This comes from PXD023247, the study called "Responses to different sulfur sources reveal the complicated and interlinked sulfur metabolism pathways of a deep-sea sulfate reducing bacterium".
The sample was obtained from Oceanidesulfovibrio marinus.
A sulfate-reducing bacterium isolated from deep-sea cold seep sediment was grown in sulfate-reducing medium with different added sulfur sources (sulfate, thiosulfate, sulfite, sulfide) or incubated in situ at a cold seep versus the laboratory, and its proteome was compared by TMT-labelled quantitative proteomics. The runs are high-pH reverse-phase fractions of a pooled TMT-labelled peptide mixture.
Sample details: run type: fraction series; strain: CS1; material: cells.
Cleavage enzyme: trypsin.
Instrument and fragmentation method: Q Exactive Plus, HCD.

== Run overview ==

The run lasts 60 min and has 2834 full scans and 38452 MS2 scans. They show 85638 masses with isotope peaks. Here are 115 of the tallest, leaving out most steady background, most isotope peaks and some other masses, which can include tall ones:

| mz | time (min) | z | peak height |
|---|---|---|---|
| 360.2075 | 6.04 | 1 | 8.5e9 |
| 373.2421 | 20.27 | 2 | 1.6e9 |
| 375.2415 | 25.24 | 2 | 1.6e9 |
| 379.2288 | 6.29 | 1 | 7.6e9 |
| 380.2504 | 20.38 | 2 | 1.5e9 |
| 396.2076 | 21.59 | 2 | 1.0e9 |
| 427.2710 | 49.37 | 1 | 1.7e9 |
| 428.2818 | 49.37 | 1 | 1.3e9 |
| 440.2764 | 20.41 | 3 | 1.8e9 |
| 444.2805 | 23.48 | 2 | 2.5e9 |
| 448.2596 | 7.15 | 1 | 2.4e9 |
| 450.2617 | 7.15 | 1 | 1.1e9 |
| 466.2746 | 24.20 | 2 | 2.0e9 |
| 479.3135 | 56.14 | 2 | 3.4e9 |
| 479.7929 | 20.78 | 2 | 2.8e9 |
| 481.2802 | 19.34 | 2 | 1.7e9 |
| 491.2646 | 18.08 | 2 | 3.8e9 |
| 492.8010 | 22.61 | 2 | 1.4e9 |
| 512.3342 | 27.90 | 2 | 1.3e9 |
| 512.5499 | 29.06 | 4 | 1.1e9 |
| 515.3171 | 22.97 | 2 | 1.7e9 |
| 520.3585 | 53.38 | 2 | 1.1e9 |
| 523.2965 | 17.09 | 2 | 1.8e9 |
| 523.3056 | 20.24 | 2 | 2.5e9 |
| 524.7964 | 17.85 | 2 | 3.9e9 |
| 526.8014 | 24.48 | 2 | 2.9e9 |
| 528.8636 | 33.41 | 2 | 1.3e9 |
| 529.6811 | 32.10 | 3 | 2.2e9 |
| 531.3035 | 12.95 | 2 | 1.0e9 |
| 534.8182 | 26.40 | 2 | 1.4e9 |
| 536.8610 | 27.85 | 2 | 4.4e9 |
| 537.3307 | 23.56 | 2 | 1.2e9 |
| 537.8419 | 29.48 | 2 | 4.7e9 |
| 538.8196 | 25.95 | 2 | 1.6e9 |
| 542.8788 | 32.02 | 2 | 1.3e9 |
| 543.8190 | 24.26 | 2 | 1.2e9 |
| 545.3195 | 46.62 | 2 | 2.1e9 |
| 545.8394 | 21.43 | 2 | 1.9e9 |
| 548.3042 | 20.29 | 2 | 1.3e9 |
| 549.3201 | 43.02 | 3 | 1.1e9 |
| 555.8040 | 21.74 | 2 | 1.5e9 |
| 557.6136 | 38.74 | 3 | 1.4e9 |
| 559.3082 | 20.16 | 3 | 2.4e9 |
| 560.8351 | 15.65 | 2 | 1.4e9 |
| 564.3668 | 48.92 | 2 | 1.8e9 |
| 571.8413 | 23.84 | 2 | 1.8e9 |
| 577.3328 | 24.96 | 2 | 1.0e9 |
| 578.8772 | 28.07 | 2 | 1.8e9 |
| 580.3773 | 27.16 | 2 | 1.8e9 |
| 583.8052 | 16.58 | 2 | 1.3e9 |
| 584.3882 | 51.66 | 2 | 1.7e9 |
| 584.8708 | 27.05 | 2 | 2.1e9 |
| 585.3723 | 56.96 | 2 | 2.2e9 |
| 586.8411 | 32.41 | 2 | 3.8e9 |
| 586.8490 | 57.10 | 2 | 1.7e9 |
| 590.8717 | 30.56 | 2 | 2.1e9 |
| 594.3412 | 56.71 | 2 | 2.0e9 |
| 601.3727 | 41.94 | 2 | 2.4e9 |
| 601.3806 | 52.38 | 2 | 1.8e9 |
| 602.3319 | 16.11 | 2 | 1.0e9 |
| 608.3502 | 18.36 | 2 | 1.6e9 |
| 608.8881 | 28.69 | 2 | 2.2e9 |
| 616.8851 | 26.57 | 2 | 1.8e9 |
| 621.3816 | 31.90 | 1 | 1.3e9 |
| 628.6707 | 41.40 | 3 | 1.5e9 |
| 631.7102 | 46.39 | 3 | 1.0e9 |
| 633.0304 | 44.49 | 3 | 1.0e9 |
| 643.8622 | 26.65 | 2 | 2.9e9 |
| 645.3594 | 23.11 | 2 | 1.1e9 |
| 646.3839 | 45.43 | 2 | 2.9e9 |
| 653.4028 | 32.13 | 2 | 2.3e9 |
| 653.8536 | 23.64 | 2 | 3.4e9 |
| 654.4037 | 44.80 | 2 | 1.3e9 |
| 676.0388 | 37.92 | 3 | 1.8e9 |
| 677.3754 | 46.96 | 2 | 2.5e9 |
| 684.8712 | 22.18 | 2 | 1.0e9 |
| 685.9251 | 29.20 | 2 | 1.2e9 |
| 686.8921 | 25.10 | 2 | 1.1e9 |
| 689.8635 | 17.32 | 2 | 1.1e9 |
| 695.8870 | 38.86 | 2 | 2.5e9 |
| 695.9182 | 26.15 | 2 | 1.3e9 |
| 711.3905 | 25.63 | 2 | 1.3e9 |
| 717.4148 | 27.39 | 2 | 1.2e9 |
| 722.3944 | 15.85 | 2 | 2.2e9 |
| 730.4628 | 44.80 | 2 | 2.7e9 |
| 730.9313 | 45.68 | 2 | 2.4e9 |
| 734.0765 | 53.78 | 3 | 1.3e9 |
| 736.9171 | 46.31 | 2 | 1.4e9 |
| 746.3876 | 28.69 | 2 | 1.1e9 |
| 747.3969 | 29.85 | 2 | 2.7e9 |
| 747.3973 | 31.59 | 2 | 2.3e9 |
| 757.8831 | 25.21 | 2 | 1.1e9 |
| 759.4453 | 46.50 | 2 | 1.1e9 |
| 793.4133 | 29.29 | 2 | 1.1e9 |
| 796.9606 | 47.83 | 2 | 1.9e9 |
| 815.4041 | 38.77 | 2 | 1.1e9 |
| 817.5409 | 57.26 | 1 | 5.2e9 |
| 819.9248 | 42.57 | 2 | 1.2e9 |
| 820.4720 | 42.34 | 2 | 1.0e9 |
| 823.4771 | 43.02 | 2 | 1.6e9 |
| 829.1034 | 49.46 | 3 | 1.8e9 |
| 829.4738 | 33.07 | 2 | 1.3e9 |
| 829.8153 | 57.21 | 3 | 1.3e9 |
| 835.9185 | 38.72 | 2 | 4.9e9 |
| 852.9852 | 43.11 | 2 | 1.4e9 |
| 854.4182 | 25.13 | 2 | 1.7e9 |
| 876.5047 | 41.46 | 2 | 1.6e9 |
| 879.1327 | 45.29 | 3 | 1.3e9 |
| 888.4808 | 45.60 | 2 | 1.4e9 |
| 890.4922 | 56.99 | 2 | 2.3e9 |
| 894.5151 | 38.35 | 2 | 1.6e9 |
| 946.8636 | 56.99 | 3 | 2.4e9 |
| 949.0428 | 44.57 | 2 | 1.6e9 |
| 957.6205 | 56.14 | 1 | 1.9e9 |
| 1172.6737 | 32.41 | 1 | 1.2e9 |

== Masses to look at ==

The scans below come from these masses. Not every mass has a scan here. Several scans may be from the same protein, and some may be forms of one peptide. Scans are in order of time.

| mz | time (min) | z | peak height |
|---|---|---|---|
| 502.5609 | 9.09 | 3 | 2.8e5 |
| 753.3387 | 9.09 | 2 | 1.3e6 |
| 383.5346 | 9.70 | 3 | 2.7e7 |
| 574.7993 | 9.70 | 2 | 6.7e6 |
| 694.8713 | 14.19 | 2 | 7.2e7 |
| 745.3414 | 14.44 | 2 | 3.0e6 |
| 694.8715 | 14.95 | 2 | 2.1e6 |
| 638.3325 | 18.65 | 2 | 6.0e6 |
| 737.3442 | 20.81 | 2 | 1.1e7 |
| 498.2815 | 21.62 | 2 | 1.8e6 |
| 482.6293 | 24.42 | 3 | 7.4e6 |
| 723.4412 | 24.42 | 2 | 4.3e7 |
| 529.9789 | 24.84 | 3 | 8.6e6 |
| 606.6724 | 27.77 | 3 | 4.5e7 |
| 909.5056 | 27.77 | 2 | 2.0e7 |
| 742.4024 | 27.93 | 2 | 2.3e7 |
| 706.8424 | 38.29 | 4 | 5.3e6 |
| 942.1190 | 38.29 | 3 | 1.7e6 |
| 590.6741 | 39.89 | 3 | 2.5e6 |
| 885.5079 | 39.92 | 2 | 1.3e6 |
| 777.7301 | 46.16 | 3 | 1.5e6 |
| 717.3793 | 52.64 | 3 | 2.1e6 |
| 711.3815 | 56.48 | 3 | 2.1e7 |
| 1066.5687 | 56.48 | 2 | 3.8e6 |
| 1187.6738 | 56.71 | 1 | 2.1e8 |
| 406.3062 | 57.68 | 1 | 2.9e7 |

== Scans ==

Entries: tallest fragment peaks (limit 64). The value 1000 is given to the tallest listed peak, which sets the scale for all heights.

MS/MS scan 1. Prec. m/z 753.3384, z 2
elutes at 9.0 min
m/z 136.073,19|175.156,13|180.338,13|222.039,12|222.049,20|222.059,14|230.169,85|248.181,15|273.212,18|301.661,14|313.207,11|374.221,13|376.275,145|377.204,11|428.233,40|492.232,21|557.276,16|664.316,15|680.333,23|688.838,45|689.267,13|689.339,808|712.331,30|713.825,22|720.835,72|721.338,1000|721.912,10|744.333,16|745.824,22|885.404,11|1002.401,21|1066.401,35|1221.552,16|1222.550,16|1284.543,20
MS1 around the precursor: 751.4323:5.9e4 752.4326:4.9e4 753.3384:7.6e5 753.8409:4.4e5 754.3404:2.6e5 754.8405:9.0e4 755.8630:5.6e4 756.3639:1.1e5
Likeliest peptide: (+229.16)-M(+15.99)DEC(+57.02)SM(+15.99)DK(+229.16)
P(correct): 90%
Lower-ranked matches: none
Peak labels: 721.338 is prec-CH4SO(2+), 376.275 is y1, 230.169 is tag ion, 428.233 is b2-CH4SO, 1066.401 is b7-CH4SO, 492.232 is b2, 557.276 is b3-CH4SO, 744.333 is prec-H2O(2+), 377.204 is b1, 885.404 is y5

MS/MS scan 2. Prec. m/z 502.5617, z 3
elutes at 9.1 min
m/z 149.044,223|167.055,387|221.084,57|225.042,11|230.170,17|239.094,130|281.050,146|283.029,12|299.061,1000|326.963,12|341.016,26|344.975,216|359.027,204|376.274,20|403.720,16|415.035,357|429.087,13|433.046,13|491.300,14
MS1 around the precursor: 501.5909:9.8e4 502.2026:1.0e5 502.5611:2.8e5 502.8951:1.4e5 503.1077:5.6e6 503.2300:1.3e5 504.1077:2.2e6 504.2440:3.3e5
Likeliest peptide: (+229.16)-M(+15.99)DEC(+57.02)SM(+15.99)DK(+229.16)
P(correct): 90%
Lower-ranked matches: none
Peak labels: 376.274 is y1, 230.170 is tag ion, 491.300 is y2

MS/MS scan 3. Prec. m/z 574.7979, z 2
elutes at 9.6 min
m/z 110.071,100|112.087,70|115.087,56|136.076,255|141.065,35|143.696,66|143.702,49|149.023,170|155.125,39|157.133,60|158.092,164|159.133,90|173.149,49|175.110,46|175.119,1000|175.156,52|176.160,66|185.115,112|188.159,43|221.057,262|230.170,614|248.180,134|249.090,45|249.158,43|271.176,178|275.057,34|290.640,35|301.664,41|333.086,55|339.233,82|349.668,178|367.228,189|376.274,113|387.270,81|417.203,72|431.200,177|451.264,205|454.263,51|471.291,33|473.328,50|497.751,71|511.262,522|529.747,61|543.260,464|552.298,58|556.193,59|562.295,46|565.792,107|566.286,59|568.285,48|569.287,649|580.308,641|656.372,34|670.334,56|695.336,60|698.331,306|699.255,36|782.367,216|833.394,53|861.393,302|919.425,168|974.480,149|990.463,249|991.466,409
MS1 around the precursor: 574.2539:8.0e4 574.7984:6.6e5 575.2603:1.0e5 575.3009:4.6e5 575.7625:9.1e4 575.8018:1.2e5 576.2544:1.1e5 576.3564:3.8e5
Likeliest peptide: (+229.16)-HSDEYLR
P(correct): 99%
Lower-ranked matches: none
Peak labels: 175.119 is y1, 569.287 is b3, 580.308 is y4, 230.170 is tag ion, 698.331 is b4, 861.393 is b5, 136.076 is imm(Y), 782.367 is y6, 451.264 is y3, 367.228 is b1, 349.668 is b4(2+), 271.176 is y2-NH3, 431.200 is b5(2+), 158.092 is y1-NH3, 974.480 is b6, 565.792 is prec-H2O(2+), 110.071 is imm(H), 339.233 is a1, 112.087 is imm(R-NH3), 695.336 is y5, 566.286 is prec-NH3(2+), 670.334 is a4, 833.394 is a5, 454.263 is b2, 562.295 is y4-H2O

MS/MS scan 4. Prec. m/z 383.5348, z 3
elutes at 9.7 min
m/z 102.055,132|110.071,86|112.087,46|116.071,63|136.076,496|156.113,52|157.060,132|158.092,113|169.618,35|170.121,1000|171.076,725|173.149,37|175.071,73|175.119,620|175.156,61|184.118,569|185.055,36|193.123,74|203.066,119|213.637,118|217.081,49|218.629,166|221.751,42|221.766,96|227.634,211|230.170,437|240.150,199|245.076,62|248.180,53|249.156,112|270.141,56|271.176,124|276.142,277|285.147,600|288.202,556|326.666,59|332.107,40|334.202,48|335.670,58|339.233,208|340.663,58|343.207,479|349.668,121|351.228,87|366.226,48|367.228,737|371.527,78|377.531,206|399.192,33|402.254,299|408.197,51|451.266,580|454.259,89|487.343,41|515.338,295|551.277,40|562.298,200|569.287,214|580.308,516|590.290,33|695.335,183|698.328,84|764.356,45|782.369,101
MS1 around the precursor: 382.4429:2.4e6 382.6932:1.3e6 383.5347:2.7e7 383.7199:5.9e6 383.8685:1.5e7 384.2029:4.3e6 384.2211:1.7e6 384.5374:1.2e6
Same neutral mass as scan 3, at another charge and at about the same time. The peaks in common include that scan's b3, b4, b4(2+), y1, y3, y4, y5 and y6.
Likeliest peptide: (+229.16)-HSDEYLR
P(correct): 99%
Lower-ranked matches: none
Peak labels: 367.228 is b1, 175.119 is y1, 285.147 is b3(2+), 451.266 is y3, 184.118 is b1(2+), 288.202 is y2, 580.308 is y4, 136.076 is imm(Y), 230.170 is tag ion, 276.142 is b3-H2O(2+), 569.287 is b3, 227.634 is b2(2+), 339.233 is a1, 377.531 is prec-H2O(3+), 562.298 is y4-H2O, 695.335 is y5, 218.629 is b2-H2O(2+), 102.055 is imm(E), 271.176 is y2-NH3, 349.668 is b4(2+), 203.066 is int. SD, 158.092 is y1-NH3, 782.369 is y6, 454.259 is b2, 110.071 is imm(H), 698.328 is b4, 175.071 is int. SD-CO, 245.076 is int. DE, 340.663 is b4-H2O(2+), 217.081 is int. DE-CO, 112.087 is imm(R-NH3), 764.356 is y6-H2O, 551.277 is b3-H2O, 332.107 is int. SDE, 185.055 is int. SD-H2O

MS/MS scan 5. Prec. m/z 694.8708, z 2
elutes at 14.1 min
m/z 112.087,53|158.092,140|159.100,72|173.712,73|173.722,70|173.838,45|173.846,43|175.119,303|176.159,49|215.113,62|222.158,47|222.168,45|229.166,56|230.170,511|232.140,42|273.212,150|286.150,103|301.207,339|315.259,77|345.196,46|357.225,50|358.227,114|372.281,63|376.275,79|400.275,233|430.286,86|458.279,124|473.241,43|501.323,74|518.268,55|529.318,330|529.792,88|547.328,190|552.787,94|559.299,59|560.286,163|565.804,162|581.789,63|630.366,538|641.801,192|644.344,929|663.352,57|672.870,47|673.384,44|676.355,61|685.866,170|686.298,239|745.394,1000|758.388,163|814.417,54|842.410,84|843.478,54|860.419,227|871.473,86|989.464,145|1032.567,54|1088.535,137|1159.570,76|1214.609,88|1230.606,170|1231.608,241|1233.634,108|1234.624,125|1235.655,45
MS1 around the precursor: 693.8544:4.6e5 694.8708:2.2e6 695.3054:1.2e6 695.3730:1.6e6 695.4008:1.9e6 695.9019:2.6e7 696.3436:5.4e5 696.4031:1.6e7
Likeliest peptide: (+229.16)-AVEC(+57.02)LHAFGR
P(correct): 70%
Lower-ranked matches: none
Peak labels: 230.170 is tag ion, 301.207 is b1, 529.318 is b3, 175.119 is y1, 400.275 is b2, 860.419 is y7, 685.866 is prec-H2O(2+), 273.212 is a1, 989.464 is y8, 158.092 is y1-NH3, 1088.535 is y9, 1214.609 is b9, 501.323 is a3, 372.281 is a2, 215.113 is y2-NH3, 112.087 is imm(R-NH3), 232.140 is y2

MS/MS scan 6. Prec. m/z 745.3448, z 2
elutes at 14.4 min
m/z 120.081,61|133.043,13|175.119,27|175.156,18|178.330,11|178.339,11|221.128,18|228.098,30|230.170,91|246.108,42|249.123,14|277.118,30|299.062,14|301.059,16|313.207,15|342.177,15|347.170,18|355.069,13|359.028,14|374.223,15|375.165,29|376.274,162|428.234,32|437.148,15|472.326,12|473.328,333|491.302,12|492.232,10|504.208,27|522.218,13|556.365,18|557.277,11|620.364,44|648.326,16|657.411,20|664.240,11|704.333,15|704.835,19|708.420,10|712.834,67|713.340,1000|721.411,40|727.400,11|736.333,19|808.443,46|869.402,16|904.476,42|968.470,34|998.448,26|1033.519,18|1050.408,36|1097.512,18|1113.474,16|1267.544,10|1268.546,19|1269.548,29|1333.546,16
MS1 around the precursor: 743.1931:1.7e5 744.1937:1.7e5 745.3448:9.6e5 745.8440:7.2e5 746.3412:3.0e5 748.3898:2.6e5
Compared with scan 1, the neutral mass is about 15.99 Da lighter. Recurring here: scan 1's b2 and y1. Shifted by that mass: that scan's y5 to 869.402.
Likeliest peptide: (+229.16)-M(+15.99)DEC(+57.02)SMDK(+229.16)
P(correct): 90%
Lower-ranked matches: none
Peak labels: 713.340 is prec-CH4SO(2+), 376.274 is y1, 230.170 is tag ion, 1050.408 is b7-CH4SO, 428.234 is b2-CH4SO, 998.448 is y6, 736.333 is prec-H2O(2+), 869.402 is y5, 1113.474 is y7, 133.043 is imm(C(cam)), 491.302 is y2, 557.277 is b3-CH4SO, 492.232 is b2

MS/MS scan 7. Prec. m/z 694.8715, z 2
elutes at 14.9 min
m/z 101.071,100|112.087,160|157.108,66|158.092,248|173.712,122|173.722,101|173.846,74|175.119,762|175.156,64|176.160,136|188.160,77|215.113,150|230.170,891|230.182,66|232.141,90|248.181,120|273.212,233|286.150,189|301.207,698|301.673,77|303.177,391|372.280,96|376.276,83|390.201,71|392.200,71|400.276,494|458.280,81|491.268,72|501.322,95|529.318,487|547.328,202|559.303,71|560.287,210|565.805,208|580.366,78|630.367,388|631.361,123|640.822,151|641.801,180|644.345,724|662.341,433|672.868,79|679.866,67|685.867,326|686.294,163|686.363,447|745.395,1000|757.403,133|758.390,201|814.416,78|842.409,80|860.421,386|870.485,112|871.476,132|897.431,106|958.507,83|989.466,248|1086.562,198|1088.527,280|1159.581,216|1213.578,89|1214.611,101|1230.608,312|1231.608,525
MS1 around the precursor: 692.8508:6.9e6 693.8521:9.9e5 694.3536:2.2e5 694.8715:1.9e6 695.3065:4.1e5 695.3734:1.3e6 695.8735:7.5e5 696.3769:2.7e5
Likeliest peptide: (+229.16)-AVEC(+57.02)LHAFGR
P(correct): 40%
Lower-ranked matches: (+229.16)-AVEC(+57.02)LHFAGR, probability 15%
Peak labels for the first candidate: 230.170 is tag ion, 175.119 is y1, 301.207 is b1, 400.276 is b2, 529.318 is b3, 686.363 is prec-NH3(2+), 860.421 is y7, 685.867 is prec-H2O(2+), 1088.527 is y9, 158.092 is y1-NH3, 989.466 is y8, 273.212 is a1, 112.087 is imm(R-NH3), 215.113 is y2-NH3, 1214.611 is b9, 372.280 is a2, 501.322 is a3, 232.141 is y2, 157.108 is y1-H2O

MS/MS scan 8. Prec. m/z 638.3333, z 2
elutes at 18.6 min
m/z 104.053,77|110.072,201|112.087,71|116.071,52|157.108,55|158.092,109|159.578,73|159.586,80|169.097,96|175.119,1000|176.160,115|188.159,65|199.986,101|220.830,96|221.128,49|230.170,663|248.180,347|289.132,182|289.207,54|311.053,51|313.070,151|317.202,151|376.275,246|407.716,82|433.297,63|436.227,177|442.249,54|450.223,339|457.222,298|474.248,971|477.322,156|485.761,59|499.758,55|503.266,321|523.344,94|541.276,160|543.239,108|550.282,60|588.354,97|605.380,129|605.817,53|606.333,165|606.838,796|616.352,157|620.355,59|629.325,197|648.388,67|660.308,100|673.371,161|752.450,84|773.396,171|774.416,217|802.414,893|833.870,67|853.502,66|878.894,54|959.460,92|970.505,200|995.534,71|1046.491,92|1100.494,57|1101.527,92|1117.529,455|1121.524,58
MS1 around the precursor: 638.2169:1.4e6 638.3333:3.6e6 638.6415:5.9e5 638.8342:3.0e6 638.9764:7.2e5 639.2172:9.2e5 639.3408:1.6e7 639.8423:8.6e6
Likeliest peptide: (+229.16)-SGEIGEPAMR
P(correct): 99%
Lower-ranked matches: none
Peak labels: 175.119 is y1, 474.248 is y4, 802.414 is b6, 230.170 is tag ion, 503.266 is b3, 457.222 is y4-NH3, 774.416 is a6, 970.505 is b8, 629.325 is prec-H2O(2+), 289.132 is y2-NH3, 773.396 is y7, 673.371 is b5, 616.352 is b4, 317.202 is b1, 158.092 is y1-NH3, 660.308 is y6, 588.354 is a4, 169.097 is int. PA, 959.460 is y9, 104.053 is imm(M), 112.087 is imm(R-NH3), 157.108 is y1-H2O, 289.207 is a1

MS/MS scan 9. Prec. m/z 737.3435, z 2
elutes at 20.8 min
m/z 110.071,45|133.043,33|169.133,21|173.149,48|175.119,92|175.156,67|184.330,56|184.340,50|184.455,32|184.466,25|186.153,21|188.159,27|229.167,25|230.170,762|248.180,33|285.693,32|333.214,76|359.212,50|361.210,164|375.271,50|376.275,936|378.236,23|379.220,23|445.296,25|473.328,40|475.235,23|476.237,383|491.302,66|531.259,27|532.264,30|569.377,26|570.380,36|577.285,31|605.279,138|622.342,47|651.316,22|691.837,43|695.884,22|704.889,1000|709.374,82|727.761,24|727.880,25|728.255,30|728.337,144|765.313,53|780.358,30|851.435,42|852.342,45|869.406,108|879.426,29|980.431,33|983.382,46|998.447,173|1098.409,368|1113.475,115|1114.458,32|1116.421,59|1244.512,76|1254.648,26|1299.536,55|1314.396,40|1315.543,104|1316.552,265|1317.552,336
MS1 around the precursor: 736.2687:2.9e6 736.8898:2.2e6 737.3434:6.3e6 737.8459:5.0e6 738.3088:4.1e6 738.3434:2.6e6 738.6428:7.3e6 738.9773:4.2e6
Against scan 6, this peptide measures about 16.00 Da lighter. Recurring here: that scan's y1, y2, y5, y6 and y7. Shifted by that mass: scan 6's b2 to 476.237.
Likeliest peptide: (+229.16)-MDEC(+57.02)SMDK(+229.16)
P(correct): 99%
Lower-ranked matches: none
Peak labels: 376.275 is y1, 230.170 is tag ion, 476.237 is b2, 1098.409 is b7, 998.447 is y6, 361.210 is b1, 728.337 is prec-H2O(2+), 605.279 is b3, 1113.475 is y7, 869.406 is y5, 709.374 is y4, 333.214 is a1, 491.302 is y2, 765.313 is b4, 622.342 is y3, 983.382 is b6, 852.342 is b5, 133.043 is imm(C(cam)), 980.431 is y6-H2O, 577.285 is a3

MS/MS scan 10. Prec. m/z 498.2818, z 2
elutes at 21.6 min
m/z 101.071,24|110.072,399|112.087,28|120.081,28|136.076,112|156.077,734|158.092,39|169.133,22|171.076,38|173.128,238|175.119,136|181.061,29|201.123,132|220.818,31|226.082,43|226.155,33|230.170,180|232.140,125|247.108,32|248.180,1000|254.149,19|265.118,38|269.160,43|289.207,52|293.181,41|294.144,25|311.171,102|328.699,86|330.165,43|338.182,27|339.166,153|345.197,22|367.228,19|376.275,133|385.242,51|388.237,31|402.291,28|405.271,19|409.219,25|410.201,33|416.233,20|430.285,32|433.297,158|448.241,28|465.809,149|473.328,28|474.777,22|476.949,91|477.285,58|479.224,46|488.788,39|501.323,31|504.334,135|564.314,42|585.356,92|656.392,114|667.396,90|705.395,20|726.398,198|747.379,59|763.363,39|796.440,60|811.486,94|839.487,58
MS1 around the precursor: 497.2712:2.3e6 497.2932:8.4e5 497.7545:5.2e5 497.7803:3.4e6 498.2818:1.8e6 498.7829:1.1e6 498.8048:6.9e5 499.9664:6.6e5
Likeliest peptide: none found

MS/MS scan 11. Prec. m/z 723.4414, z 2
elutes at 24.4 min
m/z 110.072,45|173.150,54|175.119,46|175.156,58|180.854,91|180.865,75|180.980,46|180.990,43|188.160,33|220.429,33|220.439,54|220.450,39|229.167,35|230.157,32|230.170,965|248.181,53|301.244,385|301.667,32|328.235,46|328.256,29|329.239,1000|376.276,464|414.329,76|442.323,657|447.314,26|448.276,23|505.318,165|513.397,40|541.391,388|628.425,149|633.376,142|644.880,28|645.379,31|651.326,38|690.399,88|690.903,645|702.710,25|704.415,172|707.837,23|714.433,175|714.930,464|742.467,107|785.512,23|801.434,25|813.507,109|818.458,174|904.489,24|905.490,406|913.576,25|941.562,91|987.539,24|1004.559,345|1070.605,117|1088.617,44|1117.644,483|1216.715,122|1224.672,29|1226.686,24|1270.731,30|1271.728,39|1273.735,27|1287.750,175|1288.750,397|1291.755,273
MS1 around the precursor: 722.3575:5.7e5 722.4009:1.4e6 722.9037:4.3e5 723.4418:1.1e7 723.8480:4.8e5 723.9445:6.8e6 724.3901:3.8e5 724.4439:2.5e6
Likeliest peptide: (+229.16)-VIVSNAQEK(+229.16)
P(correct): 99%
Lower-ranked matches: none
Peak labels: 329.239 is b1, 230.170 is tag ion, 442.323 is b2, 1117.644 is y8, 376.276 is y1, 714.930 is prec-NH3(2+), 905.490 is y6, 541.391 is b3, 301.244 is a1, 1004.559 is y7, 714.433 is prec-H2O(2+), 818.458 is y5, 704.415 is y4, 505.318 is y2, 628.425 is b4, 633.376 is y3, 1070.605 is b8, 813.507 is b6, 742.467 is b5, 941.562 is b7, 414.329 is a2, 513.397 is a3, 801.434 is y5-NH3, 987.539 is y7-NH3, 785.512 is a6

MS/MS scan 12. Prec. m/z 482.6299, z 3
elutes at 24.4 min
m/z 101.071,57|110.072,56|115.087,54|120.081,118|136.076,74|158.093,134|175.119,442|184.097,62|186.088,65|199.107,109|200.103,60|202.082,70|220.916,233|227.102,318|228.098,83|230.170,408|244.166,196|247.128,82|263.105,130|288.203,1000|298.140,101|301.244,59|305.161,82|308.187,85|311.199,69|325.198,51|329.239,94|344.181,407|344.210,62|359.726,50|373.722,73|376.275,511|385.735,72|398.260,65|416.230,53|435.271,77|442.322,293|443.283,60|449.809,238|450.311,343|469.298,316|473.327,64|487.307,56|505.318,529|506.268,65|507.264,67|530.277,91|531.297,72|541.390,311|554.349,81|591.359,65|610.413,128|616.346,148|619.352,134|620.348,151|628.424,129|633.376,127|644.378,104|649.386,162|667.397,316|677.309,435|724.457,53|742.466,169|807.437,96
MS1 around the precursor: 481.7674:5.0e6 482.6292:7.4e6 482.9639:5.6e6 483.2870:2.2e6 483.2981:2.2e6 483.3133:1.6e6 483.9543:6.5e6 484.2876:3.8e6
Same neutral mass as scan 11, at another charge and at about the same time. Recurring here: scan 11's b1, b2, b3, b4, b5, y1, y2 and y3.
Likeliest peptide: (+229.16)-VIVSNAQEK(+229.16)
P(correct): 99%
Lower-ranked matches: none
Peak labels: 505.318 is y2, 376.275 is y1, 230.170 is tag ion, 541.390 is b3, 442.322 is b2, 742.466 is b5, 616.346 is y3-NH3, 628.424 is b4, 610.413 is b4-H2O, 633.376 is y3, 329.239 is b1, 308.187 is y3-H2O(2+), 301.244 is a1, 101.071 is imm(Q), 487.307 is y2-H2O, 724.457 is b5-H2O

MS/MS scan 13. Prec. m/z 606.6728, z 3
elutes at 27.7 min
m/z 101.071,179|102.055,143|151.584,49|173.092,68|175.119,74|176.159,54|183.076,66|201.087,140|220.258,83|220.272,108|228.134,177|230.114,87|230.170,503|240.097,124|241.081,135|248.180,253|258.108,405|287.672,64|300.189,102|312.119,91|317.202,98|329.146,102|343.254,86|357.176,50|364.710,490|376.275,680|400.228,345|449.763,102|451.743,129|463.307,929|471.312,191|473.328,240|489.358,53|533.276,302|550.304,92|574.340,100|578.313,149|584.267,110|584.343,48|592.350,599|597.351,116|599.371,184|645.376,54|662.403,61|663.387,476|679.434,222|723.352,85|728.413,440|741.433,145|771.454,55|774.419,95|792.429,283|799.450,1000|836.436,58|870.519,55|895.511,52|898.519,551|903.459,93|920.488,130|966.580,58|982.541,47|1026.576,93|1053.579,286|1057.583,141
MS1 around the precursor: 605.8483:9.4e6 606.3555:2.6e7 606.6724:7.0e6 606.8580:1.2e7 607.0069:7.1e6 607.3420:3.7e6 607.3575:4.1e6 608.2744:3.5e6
Likeliest peptide: (+229.16)-LQQEAVQEAESK(+229.16)
P(correct): 99%
Lower-ranked matches: none
Peak labels: 799.450 is b5, 463.307 is y2, 376.275 is y1, 592.350 is y3, 898.519 is b6, 230.170 is tag ion, 663.387 is y4, 728.413 is b4, 258.108 is int. QE, 792.429 is y5, 471.312 is b2, 599.371 is b3, 101.071 is imm(Q), 228.134 is int. VQ, 102.055 is imm(E), 201.087 is int. EA, 920.488 is y6, 451.743 is y6-H2O(2+), 240.097 is int. QE-H2O, 329.146 is int. QEA, 574.340 is y3-H2O, 774.419 is y5-H2O, 1026.576 is b7, 903.459 is y6-NH3, 230.114 is int. QE-CO, 343.254 is b1, 173.092 is int. EA-CO, 183.076 is int. EA-H2O, 287.672 is y3-H2O(2+), 870.519 is a6, 771.454 is a5, 645.376 is y4-H2O, 357.176 is int. VQE

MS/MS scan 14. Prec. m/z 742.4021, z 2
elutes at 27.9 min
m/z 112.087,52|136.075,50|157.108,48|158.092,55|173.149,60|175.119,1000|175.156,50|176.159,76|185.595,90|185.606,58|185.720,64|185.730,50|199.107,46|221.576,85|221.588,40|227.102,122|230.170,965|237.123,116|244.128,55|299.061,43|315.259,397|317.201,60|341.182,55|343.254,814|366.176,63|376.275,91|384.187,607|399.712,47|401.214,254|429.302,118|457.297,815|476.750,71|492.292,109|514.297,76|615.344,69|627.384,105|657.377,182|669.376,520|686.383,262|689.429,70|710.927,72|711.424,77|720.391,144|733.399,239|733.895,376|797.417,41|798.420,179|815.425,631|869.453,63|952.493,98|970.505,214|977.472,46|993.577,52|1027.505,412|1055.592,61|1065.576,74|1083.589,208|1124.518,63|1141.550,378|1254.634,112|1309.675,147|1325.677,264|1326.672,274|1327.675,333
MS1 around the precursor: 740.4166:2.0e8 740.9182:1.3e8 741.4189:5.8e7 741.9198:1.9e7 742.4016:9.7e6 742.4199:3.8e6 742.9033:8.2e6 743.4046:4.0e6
Likeliest peptide: (+229.16)-LNPDEATLPER
P(correct): 99%
Lower-ranked matches: none
Peak labels: 175.119 is y1, 230.170 is tag ion, 457.297 is b2, 343.254 is b1, 815.425 is y7, 384.187 is y3-NH3, 669.376 is b4, 1027.505 is y9, 315.259 is a1, 1141.550 is y10, 733.895 is prec-H2O(2+) M+1, 686.383 is y6, 401.214 is y3, 733.399 is prec-H2O(2+), 970.505 is b7, 1083.589 is b8, 798.420 is b5, 1309.675 is b10, 227.102 is int. PE, 429.302 is a2, 952.493 is b7-H2O, 514.297 is y4, 1065.576 is b8-H2O, 615.344 is y5, 869.453 is b6, 1124.518 is y10-NH3, 1055.592 is a8, 158.092 is y1-NH3, 112.087 is imm(R-NH3), 157.108 is y1-H2O, 199.107 is int. PE-CO, 797.417 is y7-H2O

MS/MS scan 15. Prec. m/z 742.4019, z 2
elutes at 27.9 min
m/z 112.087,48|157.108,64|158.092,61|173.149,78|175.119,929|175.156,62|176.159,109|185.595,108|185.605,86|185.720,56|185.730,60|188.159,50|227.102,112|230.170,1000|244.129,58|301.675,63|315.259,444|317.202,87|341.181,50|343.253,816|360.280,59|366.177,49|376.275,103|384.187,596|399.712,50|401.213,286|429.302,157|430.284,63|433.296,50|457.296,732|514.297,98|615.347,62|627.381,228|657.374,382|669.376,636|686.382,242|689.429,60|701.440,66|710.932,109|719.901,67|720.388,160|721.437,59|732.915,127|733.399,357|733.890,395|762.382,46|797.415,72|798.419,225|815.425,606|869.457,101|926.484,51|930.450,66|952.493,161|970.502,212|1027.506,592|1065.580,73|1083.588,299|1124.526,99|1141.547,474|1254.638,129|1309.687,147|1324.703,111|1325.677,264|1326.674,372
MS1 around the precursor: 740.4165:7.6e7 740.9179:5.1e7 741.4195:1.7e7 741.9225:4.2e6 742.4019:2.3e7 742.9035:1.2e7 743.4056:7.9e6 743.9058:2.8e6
The same precursor as scan 14 and at about the same time. Shared peaks include that scan's y1, y3, y4, y5, y6, y7, y9 and y10.
Likeliest peptide: (+229.16)-LNPDEATLPER
P(correct): 99%
Lower-ranked matches: none
Peak labels: 230.170 is tag ion, 175.119 is y1, 343.253 is b1, 457.296 is b2, 669.376 is b4, 815.425 is y7, 384.187 is y3-NH3, 1027.506 is y9, 1141.547 is y10, 315.259 is a1, 733.890 is prec-NH3(2+), 733.399 is prec-H2O(2+), 1083.588 is b8, 401.213 is y3, 686.382 is y6, 798.419 is b5, 970.502 is b7, 952.493 is b7-H2O, 429.302 is a2, 1309.687 is b10, 227.102 is int. PE, 869.457 is b6, 1124.526 is y10-NH3, 514.297 is y4, 1065.580 is b8-H2O, 797.415 is y7-H2O, 930.450 is y8, 157.108 is y1-H2O, 615.347 is y5, 158.092 is y1-NH3, 112.087 is imm(R-NH3)

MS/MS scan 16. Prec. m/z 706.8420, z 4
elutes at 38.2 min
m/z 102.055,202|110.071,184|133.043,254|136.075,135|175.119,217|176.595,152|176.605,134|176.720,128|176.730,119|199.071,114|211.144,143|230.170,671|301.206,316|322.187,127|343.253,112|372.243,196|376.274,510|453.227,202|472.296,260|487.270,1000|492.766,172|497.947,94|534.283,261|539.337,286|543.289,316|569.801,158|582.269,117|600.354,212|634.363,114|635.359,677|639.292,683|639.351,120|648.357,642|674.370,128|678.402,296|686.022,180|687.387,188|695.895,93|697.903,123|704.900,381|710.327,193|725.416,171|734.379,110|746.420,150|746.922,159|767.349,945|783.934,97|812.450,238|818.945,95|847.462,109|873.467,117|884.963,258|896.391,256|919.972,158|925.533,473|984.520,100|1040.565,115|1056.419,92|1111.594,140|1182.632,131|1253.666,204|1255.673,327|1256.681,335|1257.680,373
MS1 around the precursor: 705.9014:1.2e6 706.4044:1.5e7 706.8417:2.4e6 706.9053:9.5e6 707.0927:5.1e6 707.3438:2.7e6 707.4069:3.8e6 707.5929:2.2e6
Likeliest peptide: (+229.16)-GFHYIHTPIITGSDC(+57.02)EGAGEMFR
P(correct): 99%
Lower-ranked matches: none
Peak labels: 767.349 is y7, 639.292 is y5, 230.170 is tag ion, 648.357 is b9(2+), 704.900 is b10(2+), 543.289 is b7(2+), 534.283 is b7-H2O(2+), 884.963 is b14(2+), 896.391 is y8, 133.043 is imm(C(cam)), 175.119 is y1, 102.055 is imm(E), 453.227 is y3, 710.327 is y6, 110.071 is imm(H), 492.766 is b6(2+), 746.922 is b11-H2O(2+) M+1, 746.420 is b11-H2O(2+), 136.075 is imm(Y), 1182.632 is b8, 322.187 is y2, 639.351 is b9-H2O(2+), 582.269 is y4, 734.379 is b4, 847.462 is b5, 984.520 is b6, 783.934 is b12(2+), 695.895 is b10-H2O(2+), 1056.419 is y9
Probably mixed in: (+229.16)-AADLSWYK(+229.16)/2 at m/z 706.40, with 372.243 is b2, 376.274 is y1, 487.270 is b3, 539.337 is y2, 600.354 is b4, 687.387 is b5, 725.416 is y3, 812.450 is y4, 873.467 is b6, 925.533 is y5, 1040.565 is y6, 1111.594 is y7

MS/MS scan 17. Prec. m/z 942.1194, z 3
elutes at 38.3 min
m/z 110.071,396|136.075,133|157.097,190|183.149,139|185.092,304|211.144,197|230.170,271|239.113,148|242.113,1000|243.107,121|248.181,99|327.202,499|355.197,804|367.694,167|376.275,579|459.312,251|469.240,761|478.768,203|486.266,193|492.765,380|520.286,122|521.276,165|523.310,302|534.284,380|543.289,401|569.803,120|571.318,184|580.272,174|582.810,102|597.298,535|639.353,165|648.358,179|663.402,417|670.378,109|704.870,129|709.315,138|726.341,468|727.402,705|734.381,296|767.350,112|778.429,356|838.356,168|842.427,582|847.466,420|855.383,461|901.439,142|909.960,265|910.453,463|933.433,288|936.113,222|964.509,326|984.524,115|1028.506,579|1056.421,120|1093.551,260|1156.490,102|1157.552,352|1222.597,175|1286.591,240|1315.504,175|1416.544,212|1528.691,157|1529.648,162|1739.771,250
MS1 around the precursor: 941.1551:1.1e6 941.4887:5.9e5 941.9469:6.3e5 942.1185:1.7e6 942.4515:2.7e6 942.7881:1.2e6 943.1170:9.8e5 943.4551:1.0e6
The same neutral mass as scan 16, at another charge and at about the same time. Shared peaks include scan 16's b4, b5, b6, b6(2+), b7(2+), b9(2+), y7 and y9.
Likeliest peptide: (+229.16)-GFHYIHTPIITGSDC(+57.02)EGAGEMFR
P(correct): 99%
Lower-ranked matches: none
Peak labels: 847.466 is b5, 543.289 is b7(2+), 110.071 is imm(H), 534.284 is b7-H2O(2+), 492.765 is b6(2+), 734.381 is b4, 230.170 is tag ion, 1739.771 is y16, 936.113 is prec-H2O(3+), 1416.544 is y13, 571.318 is b3, 648.358 is b9(2+), 1315.504 is y12, 367.694 is b4(2+), 639.353 is b9-H2O(2+), 136.075 is imm(Y), 1056.421 is y9, 984.524 is b6, 767.350 is y7, 582.810 is b8-H2O(2+)

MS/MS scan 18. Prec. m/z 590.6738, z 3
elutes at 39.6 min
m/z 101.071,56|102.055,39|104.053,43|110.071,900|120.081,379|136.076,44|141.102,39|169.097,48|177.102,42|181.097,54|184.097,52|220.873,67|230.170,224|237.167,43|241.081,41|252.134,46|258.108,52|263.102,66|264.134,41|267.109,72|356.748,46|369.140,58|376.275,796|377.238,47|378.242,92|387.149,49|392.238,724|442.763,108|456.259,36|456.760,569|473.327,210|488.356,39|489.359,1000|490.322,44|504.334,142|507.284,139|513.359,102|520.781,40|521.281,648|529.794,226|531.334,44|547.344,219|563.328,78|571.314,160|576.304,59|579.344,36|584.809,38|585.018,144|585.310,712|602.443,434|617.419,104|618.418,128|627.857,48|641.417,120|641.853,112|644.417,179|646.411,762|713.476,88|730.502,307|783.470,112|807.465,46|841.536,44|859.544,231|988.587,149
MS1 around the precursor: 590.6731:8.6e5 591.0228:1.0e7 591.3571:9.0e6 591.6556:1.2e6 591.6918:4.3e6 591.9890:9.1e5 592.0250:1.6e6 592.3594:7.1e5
Likeliest peptide: (+229.16)-VTTLPPC(+57.02)MPAPK(+229.16)
P(correct): 90%
Lower-ranked matches: none
Peak labels: 376.275 is y1, 230.170 is tag ion, 473.327 is y2, 644.417 is b4, 641.417 is y4, 531.334 is b3, 104.053 is imm(M), 237.167 is y2(2+)

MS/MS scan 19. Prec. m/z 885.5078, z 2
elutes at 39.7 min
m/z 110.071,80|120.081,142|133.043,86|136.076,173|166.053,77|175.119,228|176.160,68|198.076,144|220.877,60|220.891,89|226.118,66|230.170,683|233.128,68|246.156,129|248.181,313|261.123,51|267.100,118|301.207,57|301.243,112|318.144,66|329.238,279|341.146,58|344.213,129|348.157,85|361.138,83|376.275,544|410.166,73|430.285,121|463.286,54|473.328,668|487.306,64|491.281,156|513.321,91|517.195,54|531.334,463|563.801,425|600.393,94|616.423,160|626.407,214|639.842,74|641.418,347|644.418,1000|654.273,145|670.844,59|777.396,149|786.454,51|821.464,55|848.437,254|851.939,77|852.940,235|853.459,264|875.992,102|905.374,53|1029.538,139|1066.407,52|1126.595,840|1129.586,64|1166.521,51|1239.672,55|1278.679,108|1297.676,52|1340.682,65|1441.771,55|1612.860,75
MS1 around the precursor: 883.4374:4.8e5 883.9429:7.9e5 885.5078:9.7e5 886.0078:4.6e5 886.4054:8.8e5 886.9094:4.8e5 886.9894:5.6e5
Same neutral mass as scan 18, at another charge and at about the same time. The peaks in common include scan 18's b3, b4, y1, y2 and y4.
Likeliest peptide: (+229.16)-VTTLPPC(+57.02)MPAPK(+229.16)
P(correct): 99%
Lower-ranked matches: none
Peak labels: 644.418 is b4, 1126.595 is y8, 230.170 is tag ion, 473.328 is y2, 376.275 is y1, 531.334 is b3, 563.801 is y8(2+), 641.418 is y4, 329.238 is b1, 626.407 is b4-H2O, 616.423 is a4, 654.273 is int. PPC(+57.02)MPA, 1029.538 is y7, 430.285 is b2, 301.243 is a1, 513.321 is b3-H2O, 133.043 is imm(C(cam)), 1129.586 is b8, 1239.672 is y9, 1441.771 is y11, 1297.676 is b10

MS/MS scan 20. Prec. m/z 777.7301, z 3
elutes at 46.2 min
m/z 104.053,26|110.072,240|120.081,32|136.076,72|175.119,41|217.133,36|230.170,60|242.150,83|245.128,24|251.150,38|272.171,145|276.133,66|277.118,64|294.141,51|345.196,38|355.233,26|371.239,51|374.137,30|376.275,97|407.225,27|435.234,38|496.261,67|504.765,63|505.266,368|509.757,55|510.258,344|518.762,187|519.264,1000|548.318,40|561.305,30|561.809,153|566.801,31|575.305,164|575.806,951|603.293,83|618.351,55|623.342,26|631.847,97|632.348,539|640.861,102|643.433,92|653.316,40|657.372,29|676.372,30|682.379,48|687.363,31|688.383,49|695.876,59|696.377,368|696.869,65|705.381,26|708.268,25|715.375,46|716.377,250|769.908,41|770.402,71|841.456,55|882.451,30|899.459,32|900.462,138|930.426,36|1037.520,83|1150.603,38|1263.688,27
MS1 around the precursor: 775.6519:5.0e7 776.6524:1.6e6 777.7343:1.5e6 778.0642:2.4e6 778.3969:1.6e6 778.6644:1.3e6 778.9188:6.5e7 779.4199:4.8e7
Likeliest peptide: (+229.16)-LNDDAGDAETVAAM(+15.99)DLLVPR
P(correct): 90%
Lower-ranked matches: none
Peak labels: 272.171 is y2, 230.170 is tag ion, 841.456 is y7-H2O, 371.239 is y3, 175.119 is y1, 930.426 is b7, 104.053 is imm(M)

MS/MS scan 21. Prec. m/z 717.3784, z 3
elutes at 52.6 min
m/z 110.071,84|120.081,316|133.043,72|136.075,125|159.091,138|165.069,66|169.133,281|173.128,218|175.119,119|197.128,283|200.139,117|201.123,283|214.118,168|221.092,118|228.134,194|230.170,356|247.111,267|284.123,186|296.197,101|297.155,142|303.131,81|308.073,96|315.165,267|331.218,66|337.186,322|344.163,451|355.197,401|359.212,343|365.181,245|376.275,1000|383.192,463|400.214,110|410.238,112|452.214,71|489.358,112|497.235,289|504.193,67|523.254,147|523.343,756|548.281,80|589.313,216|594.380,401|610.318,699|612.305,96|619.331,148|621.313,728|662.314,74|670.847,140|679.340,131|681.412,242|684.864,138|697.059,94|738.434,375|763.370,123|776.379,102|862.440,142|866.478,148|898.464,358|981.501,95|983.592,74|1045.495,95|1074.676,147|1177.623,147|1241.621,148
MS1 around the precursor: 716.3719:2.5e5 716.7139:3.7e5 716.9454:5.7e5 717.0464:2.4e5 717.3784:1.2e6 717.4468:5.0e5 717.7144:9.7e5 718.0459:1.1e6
Likeliest peptide: (+229.16)-ELM(+15.99)PTLENIVSQPFER as its M+2 isotope
P(correct): 25%
Lower-ranked matches: (+229.16)-ELM(+15.99)PTLEN(+0.98)IVSQPFER as its M+1 isotope, probability 15%
Peak labels for the first candidate: 230.170 is tag ion, 359.212 is b1, 120.081 is imm(F), 619.331 is b3, 862.440 is y7, 763.370 is y6, 175.119 is y1, 548.281 is y4, 331.218 is a1

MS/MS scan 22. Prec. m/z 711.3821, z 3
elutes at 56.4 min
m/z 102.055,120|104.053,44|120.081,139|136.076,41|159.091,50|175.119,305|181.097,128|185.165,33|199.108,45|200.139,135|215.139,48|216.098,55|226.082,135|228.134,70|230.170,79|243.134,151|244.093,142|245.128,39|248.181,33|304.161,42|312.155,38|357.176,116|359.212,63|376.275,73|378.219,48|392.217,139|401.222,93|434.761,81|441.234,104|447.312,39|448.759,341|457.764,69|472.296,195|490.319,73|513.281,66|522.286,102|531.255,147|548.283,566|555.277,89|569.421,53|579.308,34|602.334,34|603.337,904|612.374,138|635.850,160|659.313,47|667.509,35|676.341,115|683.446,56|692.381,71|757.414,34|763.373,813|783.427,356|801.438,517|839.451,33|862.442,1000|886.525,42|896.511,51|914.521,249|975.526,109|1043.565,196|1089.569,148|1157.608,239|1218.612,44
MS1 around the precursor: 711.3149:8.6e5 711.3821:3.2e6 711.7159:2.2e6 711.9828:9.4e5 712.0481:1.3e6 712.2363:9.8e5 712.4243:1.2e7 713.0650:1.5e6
Likeliest peptide: (+229.16)-ELMPTLENIVSQPFER
P(correct): 99%
Lower-ranked matches: none
Peak labels: 862.442 is y7, 603.337 is b3, 763.373 is y6, 548.283 is y4, 801.438 is b5, 783.427 is b5-H2O, 175.119 is y1, 914.521 is b6, 1157.608 is b8, 1043.565 is b7, 472.296 is b2, 243.134 is int. LE, 1089.569 is y9, 531.255 is y4-NH3, 244.093 is int. EN, 120.081 is imm(F), 226.082 is int. EN-H2O, 200.139 is int. NI-CO, 181.097 is int. PT-H2O, 102.055 is imm(E), 357.176 is int. LEN, 676.341 is y5, 975.526 is y8, 441.234 is int. PTLE, 555.277 is int. PTLEN, 230.170 is tag ion, 228.134 is int. NI, 359.212 is b1, 216.098 is int. SQ, 896.511 is b6-H2O, 215.139 is int. TL, 659.313 is y5-NH3, 199.108 is int. PT, 1218.612 is y10, 104.053 is imm(M), 304.161 is y2, 886.525 is a6, 245.128 is int. PF

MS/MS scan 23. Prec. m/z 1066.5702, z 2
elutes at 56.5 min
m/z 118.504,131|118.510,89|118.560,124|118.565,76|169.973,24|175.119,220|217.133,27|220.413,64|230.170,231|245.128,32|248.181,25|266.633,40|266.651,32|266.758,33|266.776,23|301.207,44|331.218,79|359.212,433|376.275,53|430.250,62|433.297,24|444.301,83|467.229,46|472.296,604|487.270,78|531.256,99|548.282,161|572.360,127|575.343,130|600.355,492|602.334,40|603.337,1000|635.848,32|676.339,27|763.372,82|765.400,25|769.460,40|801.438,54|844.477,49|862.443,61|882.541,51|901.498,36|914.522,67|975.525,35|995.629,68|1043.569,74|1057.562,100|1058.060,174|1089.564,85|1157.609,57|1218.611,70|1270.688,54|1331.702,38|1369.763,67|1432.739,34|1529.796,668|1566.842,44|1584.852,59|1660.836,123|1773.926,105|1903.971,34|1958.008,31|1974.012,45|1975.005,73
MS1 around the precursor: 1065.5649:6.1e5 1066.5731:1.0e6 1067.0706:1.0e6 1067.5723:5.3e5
Same neutral mass as scan 22, at another charge and at about the same time. The peaks in common include scan 22's y1, y4, y5, y6, y7, y8, y9 and y10.
Likeliest peptide: (+229.16)-ELMPTLENIVSQPFER
P(correct): 99%
Lower-ranked matches: none
Peak labels: 603.337 is b3, 1529.796 is y13, 472.296 is b2, 359.212 is b1, 230.170 is tag ion, 175.119 is y1, 1058.060 is prec-NH3(2+), 548.282 is y4, 575.343 is a3, 1660.836 is y14, 1773.926 is y15, 1057.562 is prec-H2O(2+), 531.256 is y4-NH3, 1089.564 is y9, 444.301 is a2, 763.372 is y6, 331.218 is a1, 1043.569 is b7, 1218.611 is y10, 1369.763 is b10, 914.522 is b6, 862.443 is y7, 1584.852 is b12, 1157.609 is b8, 801.438 is b5, 1270.688 is b9, 1566.842 is b12-H2O, 1331.702 is y11, 975.525 is y8, 1432.739 is y12, 245.128 is int. PF, 1958.008 is b15, 676.339 is y5, 217.133 is int. PF-CO, 765.400 is y13(2+)

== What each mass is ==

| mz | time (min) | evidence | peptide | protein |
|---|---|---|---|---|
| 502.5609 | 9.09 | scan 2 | (+229.16)-M(+15.99)DEC(+57.02)SM(+15.99)DK(+229.16) | asnS |
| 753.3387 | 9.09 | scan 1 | (+229.16)-M(+15.99)DEC(+57.02)SM(+15.99)DK(+229.16) | asnS |
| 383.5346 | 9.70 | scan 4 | (+229.16)-HSDEYLR | asnS |
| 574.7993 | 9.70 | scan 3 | (+229.16)-HSDEYLR | asnS |
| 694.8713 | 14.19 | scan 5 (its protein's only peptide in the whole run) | (+229.16)-AVEC(+57.02)LHAFGR (uncertain) | DNA 3'-5' helicase (A0A6P1ZMI8), if the peptide is right (rests on one peptide) |
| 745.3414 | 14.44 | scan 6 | (+229.16)-M(+15.99)DEC(+57.02)SMDK(+229.16) | asnS |
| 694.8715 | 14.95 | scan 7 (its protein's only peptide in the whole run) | (+229.16)-AVEC(+57.02)LHAFGR (only a guess) | DNA 3'-5' helicase (A0A6P1ZMI8), if the peptide is right (rests on one peptide) |
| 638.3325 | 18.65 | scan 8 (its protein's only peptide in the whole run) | (+229.16)-SGEIGEPAMR | Electron transfer flavoprotein subunit alpha/FixB family protein (A0A6P1ZL95) (rests on one peptide) |
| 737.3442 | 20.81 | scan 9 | (+229.16)-MDEC(+57.02)SMDK(+229.16) | asnS |
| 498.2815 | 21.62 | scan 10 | not assigned | - |
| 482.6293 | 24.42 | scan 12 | (+229.16)-VIVSNAQEK(+229.16) | V/A-type H+-transporting ATPase subunit E (A0ABX6NF81) |
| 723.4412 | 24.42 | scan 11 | (+229.16)-VIVSNAQEK(+229.16) | V/A-type H+-transporting ATPase subunit E (A0ABX6NF81) |
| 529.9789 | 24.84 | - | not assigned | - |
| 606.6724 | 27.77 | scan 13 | (+229.16)-LQQEAVQEAESK(+229.16) | V/A-type H+-transporting ATPase subunit E (A0ABX6NF81) |
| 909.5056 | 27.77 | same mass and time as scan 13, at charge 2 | (+229.16)-LQQEAVQEAESK(+229.16) | V/A-type H+-transporting ATPase subunit E (A0ABX6NF81) |
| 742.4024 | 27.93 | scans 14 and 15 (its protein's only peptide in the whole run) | (+229.16)-LNPDEATLPER | Transketolase (A0A6P1ZH18) (rests on one peptide) |
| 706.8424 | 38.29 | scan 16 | (+229.16)-GFHYIHTPIITGSDC(+57.02)EGAGEMFR | asnS |
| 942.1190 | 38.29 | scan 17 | (+229.16)-GFHYIHTPIITGSDC(+57.02)EGAGEMFR | asnS |
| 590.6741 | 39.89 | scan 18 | (+229.16)-VTTLPPC(+57.02)MPAPK(+229.16) | asnS |
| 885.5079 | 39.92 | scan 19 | (+229.16)-VTTLPPC(+57.02)MPAPK(+229.16) | asnS |
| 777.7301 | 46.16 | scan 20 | (+229.16)-LNDDAGDAETVAAM(+15.99)DLLVPR | asnS |
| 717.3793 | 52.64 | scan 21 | (+229.16)-ELM(+15.99)PTLENIVSQPFER as its M+2 isotope (only a guess) | asnS, if the peptide is right |
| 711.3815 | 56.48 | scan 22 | (+229.16)-ELMPTLENIVSQPFER | asnS |
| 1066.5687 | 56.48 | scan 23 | (+229.16)-ELMPTLENIVSQPFER | asnS |
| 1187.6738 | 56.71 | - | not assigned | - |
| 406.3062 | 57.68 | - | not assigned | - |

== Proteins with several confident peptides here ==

- Scans 1, 2, 3, 4, 6, 9, 16, 17, 18, 19, 20, 22 and 23: 6 peptides of Asparagine--tRNA ligase (asnS, A0A6P1ZBL7). These scans cover residues 111-117, 151-185, 288-303, 363-382 and 403-410 of its 462 residues. Scan 21 may belong here too.
- Scans 11, 12 and 13: 2 peptides of V/A-type H+-transporting ATPase subunit E (E8L03_09905, A0ABX6NF81). These scans cover residues 12-23 and 26-34 of its 214 residues.